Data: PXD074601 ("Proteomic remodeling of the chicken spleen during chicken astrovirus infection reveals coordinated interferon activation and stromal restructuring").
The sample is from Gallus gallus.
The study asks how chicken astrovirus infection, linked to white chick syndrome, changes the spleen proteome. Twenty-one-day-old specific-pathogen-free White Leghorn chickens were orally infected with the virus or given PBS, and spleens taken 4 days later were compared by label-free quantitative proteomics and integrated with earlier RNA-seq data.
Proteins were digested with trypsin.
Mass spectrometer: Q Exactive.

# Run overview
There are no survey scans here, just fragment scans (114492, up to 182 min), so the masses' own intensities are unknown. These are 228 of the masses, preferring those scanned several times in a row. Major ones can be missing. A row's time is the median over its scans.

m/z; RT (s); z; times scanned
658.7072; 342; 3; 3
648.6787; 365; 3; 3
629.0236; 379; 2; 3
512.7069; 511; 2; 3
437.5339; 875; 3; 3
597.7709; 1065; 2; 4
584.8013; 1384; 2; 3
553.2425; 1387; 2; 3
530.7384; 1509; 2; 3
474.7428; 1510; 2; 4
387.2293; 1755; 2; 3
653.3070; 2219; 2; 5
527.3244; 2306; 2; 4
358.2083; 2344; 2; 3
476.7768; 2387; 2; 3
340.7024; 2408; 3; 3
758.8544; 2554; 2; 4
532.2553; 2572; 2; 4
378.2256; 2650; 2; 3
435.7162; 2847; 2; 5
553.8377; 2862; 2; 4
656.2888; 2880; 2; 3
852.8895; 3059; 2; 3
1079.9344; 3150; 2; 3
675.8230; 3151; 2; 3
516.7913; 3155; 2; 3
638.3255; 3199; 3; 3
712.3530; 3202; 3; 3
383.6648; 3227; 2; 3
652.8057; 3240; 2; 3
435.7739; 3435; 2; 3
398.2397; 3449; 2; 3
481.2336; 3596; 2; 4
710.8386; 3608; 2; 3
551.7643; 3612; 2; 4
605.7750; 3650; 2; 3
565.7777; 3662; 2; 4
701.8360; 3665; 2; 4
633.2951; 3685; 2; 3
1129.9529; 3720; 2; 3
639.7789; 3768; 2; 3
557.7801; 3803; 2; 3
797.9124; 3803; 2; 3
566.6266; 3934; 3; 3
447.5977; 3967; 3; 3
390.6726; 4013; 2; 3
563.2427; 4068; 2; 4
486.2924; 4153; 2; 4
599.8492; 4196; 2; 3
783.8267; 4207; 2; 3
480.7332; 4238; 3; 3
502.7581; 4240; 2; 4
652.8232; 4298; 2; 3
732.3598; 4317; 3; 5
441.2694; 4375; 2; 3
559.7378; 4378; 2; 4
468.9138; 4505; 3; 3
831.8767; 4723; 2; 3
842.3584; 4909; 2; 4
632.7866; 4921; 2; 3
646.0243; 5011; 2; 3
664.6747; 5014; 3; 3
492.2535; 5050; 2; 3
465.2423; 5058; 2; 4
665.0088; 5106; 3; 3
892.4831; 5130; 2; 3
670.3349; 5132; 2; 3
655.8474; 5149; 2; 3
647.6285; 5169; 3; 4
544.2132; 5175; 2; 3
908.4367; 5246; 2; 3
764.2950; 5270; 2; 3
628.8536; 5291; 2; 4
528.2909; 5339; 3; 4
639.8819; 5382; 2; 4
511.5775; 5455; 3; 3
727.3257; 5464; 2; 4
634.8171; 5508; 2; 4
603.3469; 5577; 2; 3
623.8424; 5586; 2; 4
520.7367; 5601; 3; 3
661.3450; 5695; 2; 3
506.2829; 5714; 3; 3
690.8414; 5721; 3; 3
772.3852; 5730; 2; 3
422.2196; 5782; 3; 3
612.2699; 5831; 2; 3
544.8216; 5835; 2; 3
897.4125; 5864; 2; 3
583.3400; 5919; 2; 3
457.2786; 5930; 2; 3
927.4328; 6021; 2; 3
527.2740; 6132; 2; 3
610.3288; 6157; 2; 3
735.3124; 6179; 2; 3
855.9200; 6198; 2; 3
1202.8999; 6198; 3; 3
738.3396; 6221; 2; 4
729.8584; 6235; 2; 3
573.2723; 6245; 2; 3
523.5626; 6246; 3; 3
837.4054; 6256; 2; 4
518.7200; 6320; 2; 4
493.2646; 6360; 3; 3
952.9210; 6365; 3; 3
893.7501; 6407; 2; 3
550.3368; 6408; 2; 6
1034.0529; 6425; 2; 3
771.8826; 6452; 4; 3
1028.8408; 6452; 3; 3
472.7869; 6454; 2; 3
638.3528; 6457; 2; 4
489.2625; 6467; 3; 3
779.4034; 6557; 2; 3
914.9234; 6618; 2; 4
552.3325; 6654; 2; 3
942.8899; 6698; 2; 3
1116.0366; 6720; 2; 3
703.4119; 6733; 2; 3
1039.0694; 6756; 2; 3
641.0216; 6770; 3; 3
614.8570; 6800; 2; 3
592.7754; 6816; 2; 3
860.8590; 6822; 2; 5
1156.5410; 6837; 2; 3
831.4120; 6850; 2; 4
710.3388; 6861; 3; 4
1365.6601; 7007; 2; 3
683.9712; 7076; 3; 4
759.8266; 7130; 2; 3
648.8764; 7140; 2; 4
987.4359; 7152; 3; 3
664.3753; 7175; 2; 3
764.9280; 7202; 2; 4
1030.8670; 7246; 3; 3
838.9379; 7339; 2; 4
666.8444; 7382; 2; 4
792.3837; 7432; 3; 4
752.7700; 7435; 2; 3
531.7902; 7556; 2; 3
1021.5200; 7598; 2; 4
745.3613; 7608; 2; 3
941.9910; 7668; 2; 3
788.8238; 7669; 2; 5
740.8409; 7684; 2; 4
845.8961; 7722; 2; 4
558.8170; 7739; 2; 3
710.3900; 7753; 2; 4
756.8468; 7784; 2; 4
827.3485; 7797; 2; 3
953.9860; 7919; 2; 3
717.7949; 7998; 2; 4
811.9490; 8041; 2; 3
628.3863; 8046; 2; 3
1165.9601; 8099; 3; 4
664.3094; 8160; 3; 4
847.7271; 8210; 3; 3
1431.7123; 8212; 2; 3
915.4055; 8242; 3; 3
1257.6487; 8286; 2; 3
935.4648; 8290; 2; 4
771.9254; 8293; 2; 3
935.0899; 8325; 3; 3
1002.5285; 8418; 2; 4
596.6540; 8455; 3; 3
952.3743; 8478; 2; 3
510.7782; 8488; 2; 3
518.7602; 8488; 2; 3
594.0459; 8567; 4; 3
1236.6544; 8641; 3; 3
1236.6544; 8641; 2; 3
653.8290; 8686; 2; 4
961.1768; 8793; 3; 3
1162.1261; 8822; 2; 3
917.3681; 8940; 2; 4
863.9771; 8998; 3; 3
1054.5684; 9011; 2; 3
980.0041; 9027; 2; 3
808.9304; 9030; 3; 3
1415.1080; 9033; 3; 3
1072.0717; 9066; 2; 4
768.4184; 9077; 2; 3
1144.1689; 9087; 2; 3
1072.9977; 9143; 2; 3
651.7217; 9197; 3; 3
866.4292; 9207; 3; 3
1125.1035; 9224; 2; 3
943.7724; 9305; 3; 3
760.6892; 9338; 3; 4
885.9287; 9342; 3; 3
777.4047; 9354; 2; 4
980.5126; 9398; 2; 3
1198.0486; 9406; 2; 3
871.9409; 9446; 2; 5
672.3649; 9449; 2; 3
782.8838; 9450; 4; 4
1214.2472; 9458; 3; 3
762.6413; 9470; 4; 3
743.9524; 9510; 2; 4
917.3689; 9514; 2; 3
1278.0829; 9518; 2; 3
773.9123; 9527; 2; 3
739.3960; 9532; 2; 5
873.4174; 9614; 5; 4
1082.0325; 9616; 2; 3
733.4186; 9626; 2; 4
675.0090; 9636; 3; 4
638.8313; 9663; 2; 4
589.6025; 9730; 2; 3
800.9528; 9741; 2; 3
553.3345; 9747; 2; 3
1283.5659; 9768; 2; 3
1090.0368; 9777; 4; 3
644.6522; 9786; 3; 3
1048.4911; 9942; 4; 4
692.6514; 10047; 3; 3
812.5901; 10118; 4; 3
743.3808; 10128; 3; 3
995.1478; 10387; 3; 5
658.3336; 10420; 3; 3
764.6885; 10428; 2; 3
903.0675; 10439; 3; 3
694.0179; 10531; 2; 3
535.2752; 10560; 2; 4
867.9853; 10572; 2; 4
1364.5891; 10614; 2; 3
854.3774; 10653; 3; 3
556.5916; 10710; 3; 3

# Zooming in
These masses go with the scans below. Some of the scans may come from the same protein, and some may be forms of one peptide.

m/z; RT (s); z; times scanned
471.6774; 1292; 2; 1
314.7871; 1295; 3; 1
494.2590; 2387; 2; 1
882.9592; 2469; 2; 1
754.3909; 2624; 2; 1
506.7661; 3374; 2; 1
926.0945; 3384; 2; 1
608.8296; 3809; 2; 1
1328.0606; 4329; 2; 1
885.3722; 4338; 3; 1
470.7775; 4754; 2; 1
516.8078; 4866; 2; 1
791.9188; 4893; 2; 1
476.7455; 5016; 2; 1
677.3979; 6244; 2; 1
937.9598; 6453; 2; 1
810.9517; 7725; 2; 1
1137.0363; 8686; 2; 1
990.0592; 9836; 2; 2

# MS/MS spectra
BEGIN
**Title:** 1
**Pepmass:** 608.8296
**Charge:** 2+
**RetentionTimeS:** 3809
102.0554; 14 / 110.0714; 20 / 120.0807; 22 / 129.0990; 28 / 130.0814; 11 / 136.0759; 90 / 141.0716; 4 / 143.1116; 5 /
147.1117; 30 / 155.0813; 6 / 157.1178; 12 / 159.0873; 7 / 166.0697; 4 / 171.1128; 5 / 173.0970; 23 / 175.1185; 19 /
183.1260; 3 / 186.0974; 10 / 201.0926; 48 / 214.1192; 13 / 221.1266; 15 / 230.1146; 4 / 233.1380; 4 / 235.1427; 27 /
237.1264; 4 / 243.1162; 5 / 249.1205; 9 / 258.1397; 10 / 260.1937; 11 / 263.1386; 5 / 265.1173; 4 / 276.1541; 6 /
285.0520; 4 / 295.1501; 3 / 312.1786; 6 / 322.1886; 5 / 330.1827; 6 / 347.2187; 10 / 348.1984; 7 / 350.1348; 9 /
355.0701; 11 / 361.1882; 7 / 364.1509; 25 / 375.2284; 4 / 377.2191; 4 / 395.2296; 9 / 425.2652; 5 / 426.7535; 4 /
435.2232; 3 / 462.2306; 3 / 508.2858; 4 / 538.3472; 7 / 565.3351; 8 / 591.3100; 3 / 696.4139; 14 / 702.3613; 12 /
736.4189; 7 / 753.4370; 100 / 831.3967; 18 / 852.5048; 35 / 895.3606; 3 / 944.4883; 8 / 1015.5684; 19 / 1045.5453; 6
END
ID: AEYVGSALLHR selected as M+1 (almost certain, 99%)
Protein: Long-chain-fatty-acid--CoA ligase (ACSL1, A0A8V0XMJ6)
Annotated peaks: 753.4370 -> y(7) | 136.0759 -> imm(Y) | 852.5048 -> y(8) | 235.1427 -> internal YV-CO | 364.1509 -> b(3) | 110.0714 -> imm(H) | 175.1185 -> y(1) | 1015.5684 -> y(9) | 102.0554 -> imm(E) | 696.4139 -> y(6) | 538.3472 -> y(4) | 736.4189 -> y(7)-NH3 | 312.1786 -> y(2) | 263.1386 -> internal YV | 425.2652 -> y(3) | 377.2191 -> y(7)++ | 426.7535 -> y(8)++ | 508.2858 -> y(9)++ | 295.1501 -> y(2)-NH3

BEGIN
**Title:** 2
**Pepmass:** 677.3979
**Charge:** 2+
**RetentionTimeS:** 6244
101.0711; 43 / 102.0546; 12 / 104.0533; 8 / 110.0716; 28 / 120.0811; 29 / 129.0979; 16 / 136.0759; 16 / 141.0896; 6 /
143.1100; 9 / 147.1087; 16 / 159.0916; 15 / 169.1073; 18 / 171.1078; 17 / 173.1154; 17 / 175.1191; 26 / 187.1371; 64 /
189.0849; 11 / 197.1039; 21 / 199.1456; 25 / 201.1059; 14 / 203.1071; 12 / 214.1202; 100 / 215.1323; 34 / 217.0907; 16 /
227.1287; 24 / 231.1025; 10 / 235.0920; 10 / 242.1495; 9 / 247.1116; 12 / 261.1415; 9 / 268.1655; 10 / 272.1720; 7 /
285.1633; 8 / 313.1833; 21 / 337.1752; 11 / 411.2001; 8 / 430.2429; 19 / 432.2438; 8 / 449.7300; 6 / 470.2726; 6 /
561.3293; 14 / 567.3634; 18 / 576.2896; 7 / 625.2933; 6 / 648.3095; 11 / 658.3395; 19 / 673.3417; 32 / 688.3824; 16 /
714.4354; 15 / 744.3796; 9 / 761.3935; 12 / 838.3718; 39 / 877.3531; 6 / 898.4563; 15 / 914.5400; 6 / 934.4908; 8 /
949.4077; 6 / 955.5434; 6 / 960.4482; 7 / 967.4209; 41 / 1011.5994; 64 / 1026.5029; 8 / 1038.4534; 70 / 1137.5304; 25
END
ID: TLQPTVFPVVPR (highly likely, 90%)
Protein: Long-chain-fatty-acid--CoA ligase (ACSL1, A0A8V0XMJ6)
Annotated peaks: 1011.5994 -> y(9) | 101.0711 -> imm(Q) | 120.0811 -> imm(F) | 175.1191 -> y(1) | 567.3634 -> y(5) | 714.4354 -> y(6) | 561.3293 -> y(10)-H2O++ | 272.1720 -> y(2) | 914.5400 -> y(8)

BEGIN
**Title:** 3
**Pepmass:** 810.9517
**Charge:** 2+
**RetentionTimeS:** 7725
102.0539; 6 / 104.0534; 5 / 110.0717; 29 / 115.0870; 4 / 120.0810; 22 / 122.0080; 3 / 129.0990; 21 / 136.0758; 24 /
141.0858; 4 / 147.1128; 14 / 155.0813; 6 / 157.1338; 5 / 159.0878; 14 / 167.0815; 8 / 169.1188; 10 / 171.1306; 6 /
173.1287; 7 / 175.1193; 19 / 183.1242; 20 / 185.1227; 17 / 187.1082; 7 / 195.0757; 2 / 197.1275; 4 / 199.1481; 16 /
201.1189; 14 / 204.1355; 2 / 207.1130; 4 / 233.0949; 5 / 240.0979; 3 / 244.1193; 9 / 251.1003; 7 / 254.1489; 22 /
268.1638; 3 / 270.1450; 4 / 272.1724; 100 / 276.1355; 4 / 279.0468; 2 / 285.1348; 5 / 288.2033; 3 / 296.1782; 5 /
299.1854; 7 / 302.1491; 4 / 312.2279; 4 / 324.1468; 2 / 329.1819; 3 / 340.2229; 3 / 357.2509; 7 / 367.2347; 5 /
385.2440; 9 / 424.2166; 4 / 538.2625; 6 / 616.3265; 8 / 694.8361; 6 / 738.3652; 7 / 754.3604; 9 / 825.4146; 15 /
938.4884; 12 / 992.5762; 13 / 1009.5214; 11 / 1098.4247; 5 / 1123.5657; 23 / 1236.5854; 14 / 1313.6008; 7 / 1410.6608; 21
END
ID: ISALLNALSTVNNYK (almost certain, 99%)
Protein: BMS1, ribosome biogenesis factor (BMS1, A0A8V0YGR9)
Annotated peaks: 136.0758 -> imm(Y) | 1123.5657 -> y(10) | 254.1489 -> b(3)-H2O | 825.4146 -> y(7) | 201.1189 -> b(2) | 147.1128 -> y(1) | 938.4884 -> y(8) | 1009.5214 -> y(9) | 385.2440 -> b(4) | 738.3652 -> y(6) | 173.1287 -> a(2) | 538.2625 -> y(4) | 367.2347 -> b(4)-H2O | 424.2166 -> y(3)

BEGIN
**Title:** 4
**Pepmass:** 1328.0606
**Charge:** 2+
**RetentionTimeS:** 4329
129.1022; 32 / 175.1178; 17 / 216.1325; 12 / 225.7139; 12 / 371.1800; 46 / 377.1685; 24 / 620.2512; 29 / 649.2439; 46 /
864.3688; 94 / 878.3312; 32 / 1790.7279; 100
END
ID: PTGDYDSKPSWADQVEEEGGEDDK selected as M+1 (about even, 60%)
Protein: Eukaryotic translation initiation factor 3 subunit G (EIF3G, A0A3Q2UCF3), if the peptide is right
Annotated peaks: 1790.7279 -> y(16) | 864.3688 -> b(8) | 649.2439 -> b(6) | 129.1022 -> y(1)-H2O | 878.3312 -> y(8) | 620.2512 -> y(6) | 377.1685 -> y(3) | 216.1325 -> internal SK

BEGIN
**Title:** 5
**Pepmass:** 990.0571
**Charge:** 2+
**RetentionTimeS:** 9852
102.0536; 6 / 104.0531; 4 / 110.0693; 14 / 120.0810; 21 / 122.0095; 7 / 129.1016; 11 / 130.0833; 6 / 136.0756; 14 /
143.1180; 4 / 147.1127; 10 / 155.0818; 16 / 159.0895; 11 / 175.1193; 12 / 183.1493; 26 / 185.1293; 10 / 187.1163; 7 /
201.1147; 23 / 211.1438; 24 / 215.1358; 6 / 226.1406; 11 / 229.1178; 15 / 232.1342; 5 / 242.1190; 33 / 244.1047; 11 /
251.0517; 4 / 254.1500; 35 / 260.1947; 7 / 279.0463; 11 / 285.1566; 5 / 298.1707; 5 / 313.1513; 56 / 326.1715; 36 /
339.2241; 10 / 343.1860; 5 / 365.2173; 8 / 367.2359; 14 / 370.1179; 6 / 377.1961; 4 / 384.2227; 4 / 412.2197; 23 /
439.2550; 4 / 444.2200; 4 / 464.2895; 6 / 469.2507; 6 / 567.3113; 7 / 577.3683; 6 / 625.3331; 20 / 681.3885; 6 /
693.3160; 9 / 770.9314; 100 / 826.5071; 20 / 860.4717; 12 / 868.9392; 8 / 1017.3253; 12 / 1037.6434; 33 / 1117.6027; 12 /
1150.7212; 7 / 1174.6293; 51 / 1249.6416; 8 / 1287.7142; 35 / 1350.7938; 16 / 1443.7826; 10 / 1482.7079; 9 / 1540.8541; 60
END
ID: DIPLPGVLGGSLSAEAELLK (almost certain, 99%)
Protein: Eukaryotic translation initiation factor 3 subunit G (EIF3G, A0A3Q2UCF3)
Annotated peaks: 770.9314 -> y(16)++ | 1540.8541 -> y(16) | 1174.6293 -> y(12) | 326.1715 -> b(3) | 1287.7142 -> y(13) | 254.1500 -> internal PGV | 229.1178 -> b(2) | 367.2359 -> internal LPGV | 860.4717 -> y(8) | 1117.6027 -> y(11) | 129.1016 -> y(1)-H2O | 147.1127 -> y(1) | 365.2173 -> internal PLPG | 260.1947 -> y(2) | 577.3683 -> internal PLPGVL | 464.2895 -> internal PLPGV | 102.0536 -> imm(E) | 439.2550 -> b(4)

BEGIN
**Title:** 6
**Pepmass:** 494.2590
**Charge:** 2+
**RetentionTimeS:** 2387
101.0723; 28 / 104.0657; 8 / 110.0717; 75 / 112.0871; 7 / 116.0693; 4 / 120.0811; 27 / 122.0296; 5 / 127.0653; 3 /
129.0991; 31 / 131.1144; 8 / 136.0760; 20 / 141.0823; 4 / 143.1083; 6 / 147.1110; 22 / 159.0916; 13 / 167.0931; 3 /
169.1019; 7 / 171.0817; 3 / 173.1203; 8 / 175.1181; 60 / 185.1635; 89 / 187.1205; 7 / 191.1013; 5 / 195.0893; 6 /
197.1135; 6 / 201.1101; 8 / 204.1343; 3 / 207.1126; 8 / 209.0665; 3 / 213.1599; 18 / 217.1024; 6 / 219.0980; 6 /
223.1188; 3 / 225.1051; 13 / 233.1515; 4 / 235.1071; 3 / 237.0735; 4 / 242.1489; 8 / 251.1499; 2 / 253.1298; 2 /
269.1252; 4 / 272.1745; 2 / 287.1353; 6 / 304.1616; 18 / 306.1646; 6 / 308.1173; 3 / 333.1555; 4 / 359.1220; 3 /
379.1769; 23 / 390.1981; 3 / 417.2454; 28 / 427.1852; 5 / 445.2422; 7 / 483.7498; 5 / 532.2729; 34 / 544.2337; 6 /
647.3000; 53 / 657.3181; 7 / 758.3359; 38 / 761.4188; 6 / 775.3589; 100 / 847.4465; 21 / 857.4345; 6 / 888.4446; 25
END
ID: VLQDDIER (almost certain, 99%)
Protein: Malic enzyme (LOC121108229, A0A8V0YCT5)
Annotated peaks: 775.3589 -> y(6) | 185.1635 -> a(2) | 175.1181 -> y(1) | 647.3000 -> y(5) | 758.3359 -> y(6)-NH3 | 532.2729 -> y(4) | 417.2454 -> y(3) | 101.0723 -> imm(Q) | 888.4446 -> y(7) | 379.1769 -> y(6)-H2O++ | 213.1599 -> b(2) | 304.1616 -> y(2) | 242.1489 -> internal LQ | 112.0871 -> imm(R-NH3) | 287.1353 -> y(2)-NH3 | 359.1220 -> internal QDD

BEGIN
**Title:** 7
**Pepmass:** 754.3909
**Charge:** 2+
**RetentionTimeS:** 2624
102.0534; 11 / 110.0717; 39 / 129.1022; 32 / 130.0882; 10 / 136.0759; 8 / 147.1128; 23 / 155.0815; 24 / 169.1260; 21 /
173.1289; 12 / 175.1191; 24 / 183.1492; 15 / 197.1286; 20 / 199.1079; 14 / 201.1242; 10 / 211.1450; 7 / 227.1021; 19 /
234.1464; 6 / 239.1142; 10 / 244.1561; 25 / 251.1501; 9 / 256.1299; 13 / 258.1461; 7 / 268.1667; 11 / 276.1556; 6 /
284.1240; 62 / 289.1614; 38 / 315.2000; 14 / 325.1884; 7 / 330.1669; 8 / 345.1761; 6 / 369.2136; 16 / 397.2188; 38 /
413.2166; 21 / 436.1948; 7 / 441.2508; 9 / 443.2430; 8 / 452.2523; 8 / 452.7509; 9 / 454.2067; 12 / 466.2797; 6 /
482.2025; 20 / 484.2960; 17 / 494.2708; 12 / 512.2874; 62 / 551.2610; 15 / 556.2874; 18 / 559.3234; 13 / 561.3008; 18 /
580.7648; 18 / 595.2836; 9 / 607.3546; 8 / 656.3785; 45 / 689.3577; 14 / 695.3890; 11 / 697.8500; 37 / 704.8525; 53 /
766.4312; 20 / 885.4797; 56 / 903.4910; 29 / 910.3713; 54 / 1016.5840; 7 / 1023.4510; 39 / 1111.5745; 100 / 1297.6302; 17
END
ID: LPGEPEPVQAQQSK (almost certain, 99%)
Protein: Eukaryotic translation initiation factor 3 subunit G (EIF3G, A0A3Q2UCF3)
Annotated peaks: 1111.5745 -> y(10) | 284.1240 -> internal PGE | 885.4797 -> y(8) | 697.8500 -> y(13)++ | 129.1022 -> y(1)-H2O | 147.1128 -> y(1) | 561.3008 -> y(5) | 556.2874 -> y(10)++ | 1297.6302 -> y(12) | 183.1492 -> a(2) | 689.3577 -> y(6) | 268.1667 -> b(3) | 130.0882 -> y(1)-NH3 | 443.2430 -> y(8)++ | 325.1884 -> internal PVQ | 211.1450 -> b(2) | 345.1761 -> y(3)-NH3 | 234.1464 -> y(2)

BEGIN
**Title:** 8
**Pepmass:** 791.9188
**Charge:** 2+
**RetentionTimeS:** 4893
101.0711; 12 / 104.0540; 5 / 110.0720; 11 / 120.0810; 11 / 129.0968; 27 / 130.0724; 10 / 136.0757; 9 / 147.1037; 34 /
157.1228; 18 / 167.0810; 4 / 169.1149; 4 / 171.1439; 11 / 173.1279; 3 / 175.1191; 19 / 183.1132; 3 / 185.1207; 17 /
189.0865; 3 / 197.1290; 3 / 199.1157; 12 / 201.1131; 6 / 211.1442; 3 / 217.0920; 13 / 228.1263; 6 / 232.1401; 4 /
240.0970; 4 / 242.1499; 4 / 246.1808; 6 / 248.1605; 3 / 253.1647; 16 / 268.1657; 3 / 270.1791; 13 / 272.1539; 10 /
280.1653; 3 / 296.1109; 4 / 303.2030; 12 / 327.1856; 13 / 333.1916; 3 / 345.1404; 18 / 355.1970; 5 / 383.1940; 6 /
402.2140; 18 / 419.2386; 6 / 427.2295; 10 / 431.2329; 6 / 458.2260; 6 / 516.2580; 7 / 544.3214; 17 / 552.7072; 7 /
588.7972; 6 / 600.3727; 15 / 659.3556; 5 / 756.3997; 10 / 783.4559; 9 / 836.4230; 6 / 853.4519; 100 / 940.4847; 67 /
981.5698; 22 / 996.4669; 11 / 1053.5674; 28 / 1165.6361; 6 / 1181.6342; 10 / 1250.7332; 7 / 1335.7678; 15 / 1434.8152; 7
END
ID: ALSEQLSPPDLAQGR selected as M+1 (almost certain, 99%)
Protein: Malic enzyme (LOC121108229, A0A8V0YCT5)
Annotated peaks: 853.4519 -> y(8) | 940.4847 -> y(9) | 1053.5674 -> y(10) | 175.1191 -> y(1) | 345.1404 -> internal SEQ | 544.3214 -> y(5) | 101.0711 -> imm(Q) | 427.2295 -> y(8)++ | 1181.6342 -> y(11) | 756.3997 -> y(7) | 836.4230 -> y(8)-NH3 | 431.2329 -> y(4) | 458.2260 -> internal LSEQ | 383.1940 -> b(4)-H2O | 232.1401 -> y(2)

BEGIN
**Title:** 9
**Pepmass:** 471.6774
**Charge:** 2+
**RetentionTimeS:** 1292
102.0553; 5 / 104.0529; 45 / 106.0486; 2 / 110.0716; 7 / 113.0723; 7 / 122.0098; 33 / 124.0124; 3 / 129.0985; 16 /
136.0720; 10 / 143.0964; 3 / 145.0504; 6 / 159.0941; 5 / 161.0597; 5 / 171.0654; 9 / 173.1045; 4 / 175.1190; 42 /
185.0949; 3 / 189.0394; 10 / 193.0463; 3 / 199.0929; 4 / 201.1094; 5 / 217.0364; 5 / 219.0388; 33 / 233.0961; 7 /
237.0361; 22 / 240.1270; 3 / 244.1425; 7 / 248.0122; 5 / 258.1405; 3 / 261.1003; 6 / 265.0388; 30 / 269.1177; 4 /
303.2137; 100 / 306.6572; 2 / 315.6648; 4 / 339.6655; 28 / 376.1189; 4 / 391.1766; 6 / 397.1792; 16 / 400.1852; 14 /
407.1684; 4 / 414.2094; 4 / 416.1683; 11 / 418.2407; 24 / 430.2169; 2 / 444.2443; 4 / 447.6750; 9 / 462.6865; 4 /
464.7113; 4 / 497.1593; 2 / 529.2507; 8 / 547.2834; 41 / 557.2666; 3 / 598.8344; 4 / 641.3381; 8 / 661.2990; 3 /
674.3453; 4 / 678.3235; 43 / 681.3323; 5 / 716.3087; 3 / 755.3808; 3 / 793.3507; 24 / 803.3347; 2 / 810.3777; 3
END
ID: C(+45.99)DMEDKR (almost certain, 99%)
Protein: Ras-related protein Rab-10 (RAB10, Q5ZIT5)
Annotated peaks: 303.2137 -> y(2) | 104.0529 -> imm(M) | 678.3235 -> y(5) | 175.1190 -> y(1) | 547.2834 -> y(4) | 122.0098 -> a(1) | 339.6655 -> y(5)++ | 793.3507 -> y(6) | 418.2407 -> y(3) | 237.0361 -> a(2) | 397.1792 -> y(6)++ | 102.0553 -> imm(E) | 376.1189 -> internal DME | 661.2990 -> y(5)-NH3

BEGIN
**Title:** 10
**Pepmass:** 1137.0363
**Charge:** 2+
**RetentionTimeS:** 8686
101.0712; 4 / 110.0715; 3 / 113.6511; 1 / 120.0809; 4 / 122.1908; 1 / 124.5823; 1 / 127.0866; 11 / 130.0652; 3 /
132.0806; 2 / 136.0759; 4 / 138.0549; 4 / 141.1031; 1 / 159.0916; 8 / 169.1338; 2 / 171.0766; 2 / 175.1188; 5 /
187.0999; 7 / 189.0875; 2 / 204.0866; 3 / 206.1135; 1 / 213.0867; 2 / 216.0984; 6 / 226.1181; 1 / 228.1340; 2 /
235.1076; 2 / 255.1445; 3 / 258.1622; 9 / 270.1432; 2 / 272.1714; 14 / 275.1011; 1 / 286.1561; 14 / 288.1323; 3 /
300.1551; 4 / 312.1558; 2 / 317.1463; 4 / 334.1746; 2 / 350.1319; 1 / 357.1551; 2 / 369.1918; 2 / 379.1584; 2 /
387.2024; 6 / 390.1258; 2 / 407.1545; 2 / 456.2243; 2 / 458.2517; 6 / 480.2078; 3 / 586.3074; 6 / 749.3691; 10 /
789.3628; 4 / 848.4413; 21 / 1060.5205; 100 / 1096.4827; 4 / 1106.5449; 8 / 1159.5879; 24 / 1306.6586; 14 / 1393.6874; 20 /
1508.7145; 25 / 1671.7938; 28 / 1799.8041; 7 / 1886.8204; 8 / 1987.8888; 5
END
ID: VWTSQYDSFVPDVYQWPR (almost certain, 99%)
Protein: Malic enzyme (LOC121108229, A0A8V0YCT5)
Annotated peaks: 1060.5205 -> y(8) | 1508.7145 -> y(12) | 1159.5879 -> y(9) | 848.4413 -> y(6) | 1393.6874 -> y(11) | 1306.6586 -> y(10) | 286.1561 -> b(2) | 272.1714 -> y(2) | 749.3691 -> y(5) | 258.1622 -> a(2) | 159.0916 -> imm(W) | 387.2024 -> b(3) | 586.3074 -> y(4) | 216.0984 -> internal SQ | 458.2517 -> y(3) | 175.1188 -> y(1) | 136.0759 -> imm(Y) | 120.0809 -> imm(F) | 101.0712 -> imm(Q) | 317.1463 -> internal TSQ | 1096.4827 -> b(9)-H2O | 255.1445 -> y(2)-NH3 | 288.1323 -> internal WT | 480.2078 -> internal TSQY | 456.2243 -> b(4)-H2O | 379.1584 -> internal SQY | 312.1558 -> internal VPD | 369.1918 -> b(3)-H2O | 171.0766 -> internal TS-H2O | 407.1545 -> internal QYD | 189.0875 -> internal TS | 334.1746 -> internal SFV | 235.1076 -> internal SF | 213.0867 -> internal PD | 350.1319 -> internal DSF

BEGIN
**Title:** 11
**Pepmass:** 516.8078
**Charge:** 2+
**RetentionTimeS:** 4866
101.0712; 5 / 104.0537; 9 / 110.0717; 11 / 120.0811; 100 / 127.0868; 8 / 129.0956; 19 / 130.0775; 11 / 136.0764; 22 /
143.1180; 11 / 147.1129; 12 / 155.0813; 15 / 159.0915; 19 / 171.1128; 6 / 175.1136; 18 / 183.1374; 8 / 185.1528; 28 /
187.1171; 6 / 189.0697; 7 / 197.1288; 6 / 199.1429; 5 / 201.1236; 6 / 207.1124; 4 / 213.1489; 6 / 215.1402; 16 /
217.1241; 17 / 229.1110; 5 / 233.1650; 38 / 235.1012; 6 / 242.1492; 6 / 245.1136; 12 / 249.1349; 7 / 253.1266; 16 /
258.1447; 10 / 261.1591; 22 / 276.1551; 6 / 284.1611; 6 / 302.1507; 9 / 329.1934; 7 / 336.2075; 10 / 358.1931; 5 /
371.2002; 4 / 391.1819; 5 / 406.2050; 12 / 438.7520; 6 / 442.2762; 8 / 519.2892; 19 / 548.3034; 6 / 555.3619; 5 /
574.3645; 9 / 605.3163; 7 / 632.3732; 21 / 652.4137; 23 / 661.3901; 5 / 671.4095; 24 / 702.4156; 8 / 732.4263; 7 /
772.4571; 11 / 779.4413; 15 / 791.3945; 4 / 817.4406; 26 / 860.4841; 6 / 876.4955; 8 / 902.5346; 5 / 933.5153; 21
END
ID: LFTPSVLQK (almost certain, 99%)
Protein: Malic enzyme (LOC121108229, A0A8V0YCT5)
Annotated peaks: 120.0811 -> imm(F) | 233.1650 -> a(2) | 671.4095 -> y(6) | 261.1591 -> b(2) | 147.1129 -> y(1) | 772.4571 -> y(7) | 258.1447 -> y(2)-NH3 | 336.2075 -> y(6)++ | 284.1611 -> internal PSV | 101.0712 -> imm(Q)

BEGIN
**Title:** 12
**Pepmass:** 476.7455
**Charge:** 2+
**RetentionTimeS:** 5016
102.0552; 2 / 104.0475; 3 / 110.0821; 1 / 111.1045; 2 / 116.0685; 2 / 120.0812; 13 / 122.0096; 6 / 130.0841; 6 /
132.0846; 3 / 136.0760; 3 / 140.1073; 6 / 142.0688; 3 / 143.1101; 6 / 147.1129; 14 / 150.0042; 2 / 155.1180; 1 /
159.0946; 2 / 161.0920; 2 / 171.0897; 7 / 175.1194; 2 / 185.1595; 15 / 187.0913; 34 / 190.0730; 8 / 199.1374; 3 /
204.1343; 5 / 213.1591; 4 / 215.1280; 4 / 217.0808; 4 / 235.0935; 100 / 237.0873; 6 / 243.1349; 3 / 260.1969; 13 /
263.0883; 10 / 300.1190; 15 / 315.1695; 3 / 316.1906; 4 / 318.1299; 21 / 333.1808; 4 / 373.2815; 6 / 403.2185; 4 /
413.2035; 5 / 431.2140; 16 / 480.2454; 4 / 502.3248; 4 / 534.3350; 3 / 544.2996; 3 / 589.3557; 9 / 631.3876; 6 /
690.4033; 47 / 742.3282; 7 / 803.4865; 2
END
ID: C(+45.99)ITSELLK (almost certain, 99%)
Protein: Eukaryotic translation initiation factor 3 subunit G (EIF3G, A0A3Q2UCF3)
Annotated peaks: 235.0935 -> a(2) | 690.4033 -> y(6) | 318.1299 -> internal TSE | 431.2140 -> internal ITSE | 300.1190 -> internal TSE-H2O | 147.1129 -> y(1) | 260.1969 -> y(2) | 263.0883 -> b(2) | 589.3557 -> y(5) | 373.2815 -> y(3) | 130.0841 -> y(1)-NH3 | 122.0096 -> a(1) | 217.0808 -> internal SE | 502.3248 -> y(4) | 243.1349 -> internal EL | 803.4865 -> y(7) | 102.0552 -> imm(E)

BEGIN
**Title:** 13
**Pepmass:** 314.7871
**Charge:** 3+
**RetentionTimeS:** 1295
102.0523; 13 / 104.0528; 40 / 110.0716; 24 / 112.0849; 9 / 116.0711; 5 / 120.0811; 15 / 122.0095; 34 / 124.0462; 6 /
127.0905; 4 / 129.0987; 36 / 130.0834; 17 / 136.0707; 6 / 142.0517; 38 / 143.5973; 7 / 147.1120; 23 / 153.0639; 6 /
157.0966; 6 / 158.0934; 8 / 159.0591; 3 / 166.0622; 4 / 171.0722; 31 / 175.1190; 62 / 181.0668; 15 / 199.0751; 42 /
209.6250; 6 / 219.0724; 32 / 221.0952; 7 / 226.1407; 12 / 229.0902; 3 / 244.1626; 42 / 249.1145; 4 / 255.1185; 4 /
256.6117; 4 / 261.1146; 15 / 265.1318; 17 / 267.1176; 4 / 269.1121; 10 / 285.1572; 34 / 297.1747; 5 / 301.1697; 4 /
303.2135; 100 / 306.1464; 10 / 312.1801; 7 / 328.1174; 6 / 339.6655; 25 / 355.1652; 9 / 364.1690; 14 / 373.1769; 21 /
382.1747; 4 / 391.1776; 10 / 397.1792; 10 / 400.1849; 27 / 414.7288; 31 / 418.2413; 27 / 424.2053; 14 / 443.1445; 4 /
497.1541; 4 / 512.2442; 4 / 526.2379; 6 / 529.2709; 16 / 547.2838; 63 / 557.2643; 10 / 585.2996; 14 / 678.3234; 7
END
The same neutral mass as scan 9, at another charge and at about the same time. Shared peaks include that scan's y(1), y(2), y(3), y(4), y(5), y(5)++ and y(6)++.
ID: C(+45.99)DMEDKR (almost certain, 99%)
Protein: Ras-related protein Rab-10 (RAB10, Q5ZIT5)
Annotated peaks: 303.2135 -> y(2) | 547.2838 -> y(4) | 175.1190 -> y(1) | 104.0528 -> imm(M) | 122.0095 -> a(1) | 418.2413 -> y(3) | 339.6655 -> y(5)++ | 529.2709 -> y(4)-H2O | 397.1792 -> y(6)++ | 158.0934 -> y(1)-NH3 | 143.5973 -> y(2)-NH3++ | 678.3234 -> y(5) | 209.6250 -> y(3)++

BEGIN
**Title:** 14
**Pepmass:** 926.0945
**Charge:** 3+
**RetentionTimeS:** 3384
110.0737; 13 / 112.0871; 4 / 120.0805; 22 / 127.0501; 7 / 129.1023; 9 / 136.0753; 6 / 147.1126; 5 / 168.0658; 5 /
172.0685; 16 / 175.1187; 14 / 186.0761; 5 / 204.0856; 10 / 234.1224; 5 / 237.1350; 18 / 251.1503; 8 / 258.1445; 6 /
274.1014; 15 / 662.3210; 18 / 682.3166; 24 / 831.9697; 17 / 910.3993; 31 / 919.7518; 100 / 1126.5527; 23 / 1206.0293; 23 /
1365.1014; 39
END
ID: none found

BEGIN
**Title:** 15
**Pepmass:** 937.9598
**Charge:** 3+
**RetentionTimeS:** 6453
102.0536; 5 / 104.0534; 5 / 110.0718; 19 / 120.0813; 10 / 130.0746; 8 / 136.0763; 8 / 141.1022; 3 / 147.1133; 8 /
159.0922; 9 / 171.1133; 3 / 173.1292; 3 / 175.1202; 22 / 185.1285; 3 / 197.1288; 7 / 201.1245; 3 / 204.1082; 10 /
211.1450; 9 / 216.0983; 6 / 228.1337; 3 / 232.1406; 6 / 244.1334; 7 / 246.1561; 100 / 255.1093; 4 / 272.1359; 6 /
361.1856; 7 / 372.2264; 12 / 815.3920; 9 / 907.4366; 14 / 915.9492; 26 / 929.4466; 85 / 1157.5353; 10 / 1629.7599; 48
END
ID: unidentified

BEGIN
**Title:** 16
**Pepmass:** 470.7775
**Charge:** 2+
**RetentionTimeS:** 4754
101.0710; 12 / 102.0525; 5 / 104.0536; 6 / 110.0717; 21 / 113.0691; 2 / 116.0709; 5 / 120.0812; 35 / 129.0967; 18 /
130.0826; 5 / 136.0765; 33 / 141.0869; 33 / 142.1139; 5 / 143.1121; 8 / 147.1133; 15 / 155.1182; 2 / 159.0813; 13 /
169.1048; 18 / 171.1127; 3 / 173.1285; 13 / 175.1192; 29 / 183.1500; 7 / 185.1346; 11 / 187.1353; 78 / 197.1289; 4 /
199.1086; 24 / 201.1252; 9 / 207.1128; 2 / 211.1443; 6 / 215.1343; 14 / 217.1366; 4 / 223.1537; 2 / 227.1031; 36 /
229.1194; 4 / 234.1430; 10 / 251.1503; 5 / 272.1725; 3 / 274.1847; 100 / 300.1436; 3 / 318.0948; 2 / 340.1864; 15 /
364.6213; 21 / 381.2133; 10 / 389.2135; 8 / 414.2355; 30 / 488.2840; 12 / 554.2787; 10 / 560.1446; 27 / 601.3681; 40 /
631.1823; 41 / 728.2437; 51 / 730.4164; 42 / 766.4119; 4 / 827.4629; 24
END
ID: IPELVDVR (almost certain, 99%)
Protein: Long-chain-fatty-acid--CoA ligase (ACSL1, A0A8V0XMJ6)
Annotated peaks: 274.1847 -> y(2) | 730.4164 -> y(6) | 601.3681 -> y(5) | 414.2355 -> y(7)++ | 175.1192 -> y(1) | 827.4629 -> y(7) | 340.1864 -> b(3) | 488.2840 -> y(4) | 554.2787 -> internal PELVD | 389.2135 -> y(3) | 183.1500 -> a(2) | 211.1443 -> b(2)

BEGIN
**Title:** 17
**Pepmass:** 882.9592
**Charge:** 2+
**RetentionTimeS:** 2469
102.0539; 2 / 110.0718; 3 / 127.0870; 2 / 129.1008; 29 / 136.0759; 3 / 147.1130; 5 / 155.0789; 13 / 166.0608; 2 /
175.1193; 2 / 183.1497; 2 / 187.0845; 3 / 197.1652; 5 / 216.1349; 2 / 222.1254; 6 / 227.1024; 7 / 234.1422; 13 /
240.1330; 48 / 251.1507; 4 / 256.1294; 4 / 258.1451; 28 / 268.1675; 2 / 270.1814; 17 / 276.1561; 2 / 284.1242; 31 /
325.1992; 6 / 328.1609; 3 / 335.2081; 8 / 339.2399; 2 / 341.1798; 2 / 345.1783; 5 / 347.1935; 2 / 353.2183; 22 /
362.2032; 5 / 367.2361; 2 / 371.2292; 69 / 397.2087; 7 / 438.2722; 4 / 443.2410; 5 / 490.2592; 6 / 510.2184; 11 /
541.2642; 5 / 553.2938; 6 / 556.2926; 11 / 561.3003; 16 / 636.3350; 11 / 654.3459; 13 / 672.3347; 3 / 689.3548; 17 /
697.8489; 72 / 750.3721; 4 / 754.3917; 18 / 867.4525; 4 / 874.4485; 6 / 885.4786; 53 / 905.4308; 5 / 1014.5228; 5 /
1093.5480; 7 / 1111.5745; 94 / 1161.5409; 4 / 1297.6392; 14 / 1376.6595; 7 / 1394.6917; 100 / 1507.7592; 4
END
Compared with scan 7, this peptide measures about 257.14 Da heavier. Recurring here: scan 7's y(5), y(6), y(8), y(8)++, y(10), y(10)++, y(12) and y(13)++.
ID: EKLPGEPEPVQAQQSK (almost certain, 99%)
Protein: Eukaryotic translation initiation factor 3 subunit G (EIF3G, A0A3Q2UCF3)
Annotated peaks: 1394.6917 -> y(13) | 1111.5745 -> y(10) | 697.8489 -> y(13)++ | 371.2292 -> b(3) | 885.4786 -> y(8) | 240.1330 -> b(2)-H2O | 284.1242 -> internal PGE | 129.1008 -> y(1)-H2O | 258.1451 -> b(2) | 353.2183 -> b(3)-H2O | 754.3917 -> y(14)++ | 689.3548 -> y(6) | 561.3003 -> y(5) | 1297.6392 -> y(12) | 654.3459 -> b(6) | 234.1422 -> y(2) | 556.2926 -> y(10)++ | 636.3350 -> b(6)-H2O | 510.2184 -> internal PGEPE | 227.1024 -> internal EP | 397.2087 -> internal LPGE | 874.4485 -> p-NH3++ | 490.2592 -> y(4) | 443.2410 -> y(8)++ | 345.1783 -> y(3)-NH3 | 147.1130 -> y(1) | 362.2032 -> y(3) | 1014.5228 -> y(9) | 672.3347 -> y(6)-NH3 | 328.1609 -> internal QAQ | 216.1349 -> y(2)-H2O | 339.2399 -> internal KLP | 102.0539 -> a(1) | 268.1675 -> internal LPG

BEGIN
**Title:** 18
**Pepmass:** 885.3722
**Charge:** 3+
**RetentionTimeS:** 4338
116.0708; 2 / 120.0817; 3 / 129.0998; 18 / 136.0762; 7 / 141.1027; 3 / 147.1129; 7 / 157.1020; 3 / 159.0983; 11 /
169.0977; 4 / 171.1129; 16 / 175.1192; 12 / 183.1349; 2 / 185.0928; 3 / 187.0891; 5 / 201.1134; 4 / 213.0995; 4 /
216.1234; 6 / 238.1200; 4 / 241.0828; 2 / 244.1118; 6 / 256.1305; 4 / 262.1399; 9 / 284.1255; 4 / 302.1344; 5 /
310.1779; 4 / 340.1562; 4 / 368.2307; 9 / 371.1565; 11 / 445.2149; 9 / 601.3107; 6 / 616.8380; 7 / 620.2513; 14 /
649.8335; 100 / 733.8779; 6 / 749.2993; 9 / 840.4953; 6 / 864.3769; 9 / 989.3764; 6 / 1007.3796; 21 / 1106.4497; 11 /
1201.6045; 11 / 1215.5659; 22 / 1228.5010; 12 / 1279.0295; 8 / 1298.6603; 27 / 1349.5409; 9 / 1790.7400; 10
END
ID: PTGDYDSKPSWADQVEEEGGEDDK (almost certain, 99%)
Protein: Eukaryotic translation initiation factor 3 subunit G (EIF3G, A0A3Q2UCF3)
Annotated peaks: 1007.3796 -> y(9) | 171.1129 -> a(2) | 620.2513 -> y(6) | 1228.5010 -> y(22)++ | 1106.4497 -> y(10) | 371.1565 -> b(4) | 1790.7400 -> y(16) | 749.2993 -> y(7) | 262.1399 -> y(2) | 864.3769 -> b(8) | 1349.5409 -> y(12) | 1279.0295 -> y(23)++ | 147.1129 -> y(1) | 136.0762 -> imm(Y) | 989.3764 -> y(9)-H2O | 256.1305 -> b(3) | 238.1200 -> b(3)-H2O

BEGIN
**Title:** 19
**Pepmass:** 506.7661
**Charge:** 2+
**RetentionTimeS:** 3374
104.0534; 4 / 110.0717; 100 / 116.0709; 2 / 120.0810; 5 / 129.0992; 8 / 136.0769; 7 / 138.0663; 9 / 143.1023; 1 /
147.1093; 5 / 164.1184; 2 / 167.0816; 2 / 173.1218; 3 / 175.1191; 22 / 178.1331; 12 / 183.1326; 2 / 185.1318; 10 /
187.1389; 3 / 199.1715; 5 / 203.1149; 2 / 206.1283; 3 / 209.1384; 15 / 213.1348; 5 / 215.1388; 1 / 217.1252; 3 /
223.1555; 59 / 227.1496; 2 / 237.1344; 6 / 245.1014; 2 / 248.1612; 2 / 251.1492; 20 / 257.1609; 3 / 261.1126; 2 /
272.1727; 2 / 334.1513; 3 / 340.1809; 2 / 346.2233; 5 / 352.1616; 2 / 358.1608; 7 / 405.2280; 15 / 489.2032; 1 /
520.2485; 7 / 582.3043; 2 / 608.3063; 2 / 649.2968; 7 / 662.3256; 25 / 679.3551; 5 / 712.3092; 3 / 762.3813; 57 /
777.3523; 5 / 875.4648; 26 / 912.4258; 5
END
ID: HILEDMVR (almost certain, 99%)
Protein: Long-chain-fatty-acid--CoA ligase (ACSL1, A0A8V0XMJ6)
Annotated peaks: 110.0717 -> imm(H) | 223.1555 -> a(2) | 762.3813 -> y(6) | 875.4648 -> y(7) | 175.1191 -> y(1) | 251.1492 -> b(2) | 405.2280 -> y(3) | 649.2968 -> y(5) | 358.1608 -> internal LED | 346.2233 -> b(3)-H2O | 104.0534 -> imm(M) | 257.1609 -> y(2)-NH3 | 608.3063 -> b(5) | 489.2032 -> internal LEDM

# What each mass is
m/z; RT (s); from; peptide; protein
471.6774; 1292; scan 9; C(+45.99)DMEDKR; RAB10
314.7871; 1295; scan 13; C(+45.99)DMEDKR; RAB10
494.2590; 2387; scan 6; VLQDDIER; Malic enzyme (A0A8V0YCT5)
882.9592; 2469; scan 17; EKLPGEPEPVQAQQSK; EIF3G
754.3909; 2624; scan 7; LPGEPEPVQAQQSK; EIF3G
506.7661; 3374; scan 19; HILEDMVR; ACSL1
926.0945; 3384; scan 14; not assigned; -
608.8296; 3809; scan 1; AEYVGSALLHR selected as M+1; ACSL1
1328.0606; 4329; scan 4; PTGDYDSKPSWADQVEEEGGEDDK selected as M+1 (uncertain); EIF3G, if the peptide is right
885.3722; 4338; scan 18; PTGDYDSKPSWADQVEEEGGEDDK; EIF3G
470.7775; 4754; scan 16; IPELVDVR; ACSL1
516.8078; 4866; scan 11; LFTPSVLQK; Malic enzyme (A0A8V0YCT5)
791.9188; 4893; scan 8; ALSEQLSPPDLAQGR selected as M+1; Malic enzyme (A0A8V0YCT5)
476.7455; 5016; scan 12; C(+45.99)ITSELLK; EIF3G
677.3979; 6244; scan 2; TLQPTVFPVVPR; ACSL1
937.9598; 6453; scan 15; not assigned; -
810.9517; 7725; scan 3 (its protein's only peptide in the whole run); ISALLNALSTVNNYK; BMS1 (rests on one peptide)
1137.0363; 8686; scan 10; VWTSQYDSFVPDVYQWPR; Malic enzyme (A0A8V0YCT5)
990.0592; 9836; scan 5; DIPLPGVLGGSLSAEAELLK; EIF3G

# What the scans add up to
- Scans 1, 2, 16 and 19: 4 peptides of Long-chain-fatty-acid--CoA ligase (ACSL1, A0A8V0XMJ6). These scans cover residues 13-20, 131-141, 360-371 and 636-643 of its 701 residues.
- Scans 5, 7, 12, 17 and 18: 5 peptides of Eukaryotic translation initiation factor 3 subunit G (EIF3G, A0A3Q2UCF3). These scans cover residues 2-53 and 178-193 of its 304 residues. Scan 4 may belong here too.
- Scans 6, 8, 10 and 11: 4 peptides of Malic enzyme (LOC121108229, A0A8V0YCT5). These scans cover residues 93-100, 423-431, 522-536 and 582-599 of its 603 residues.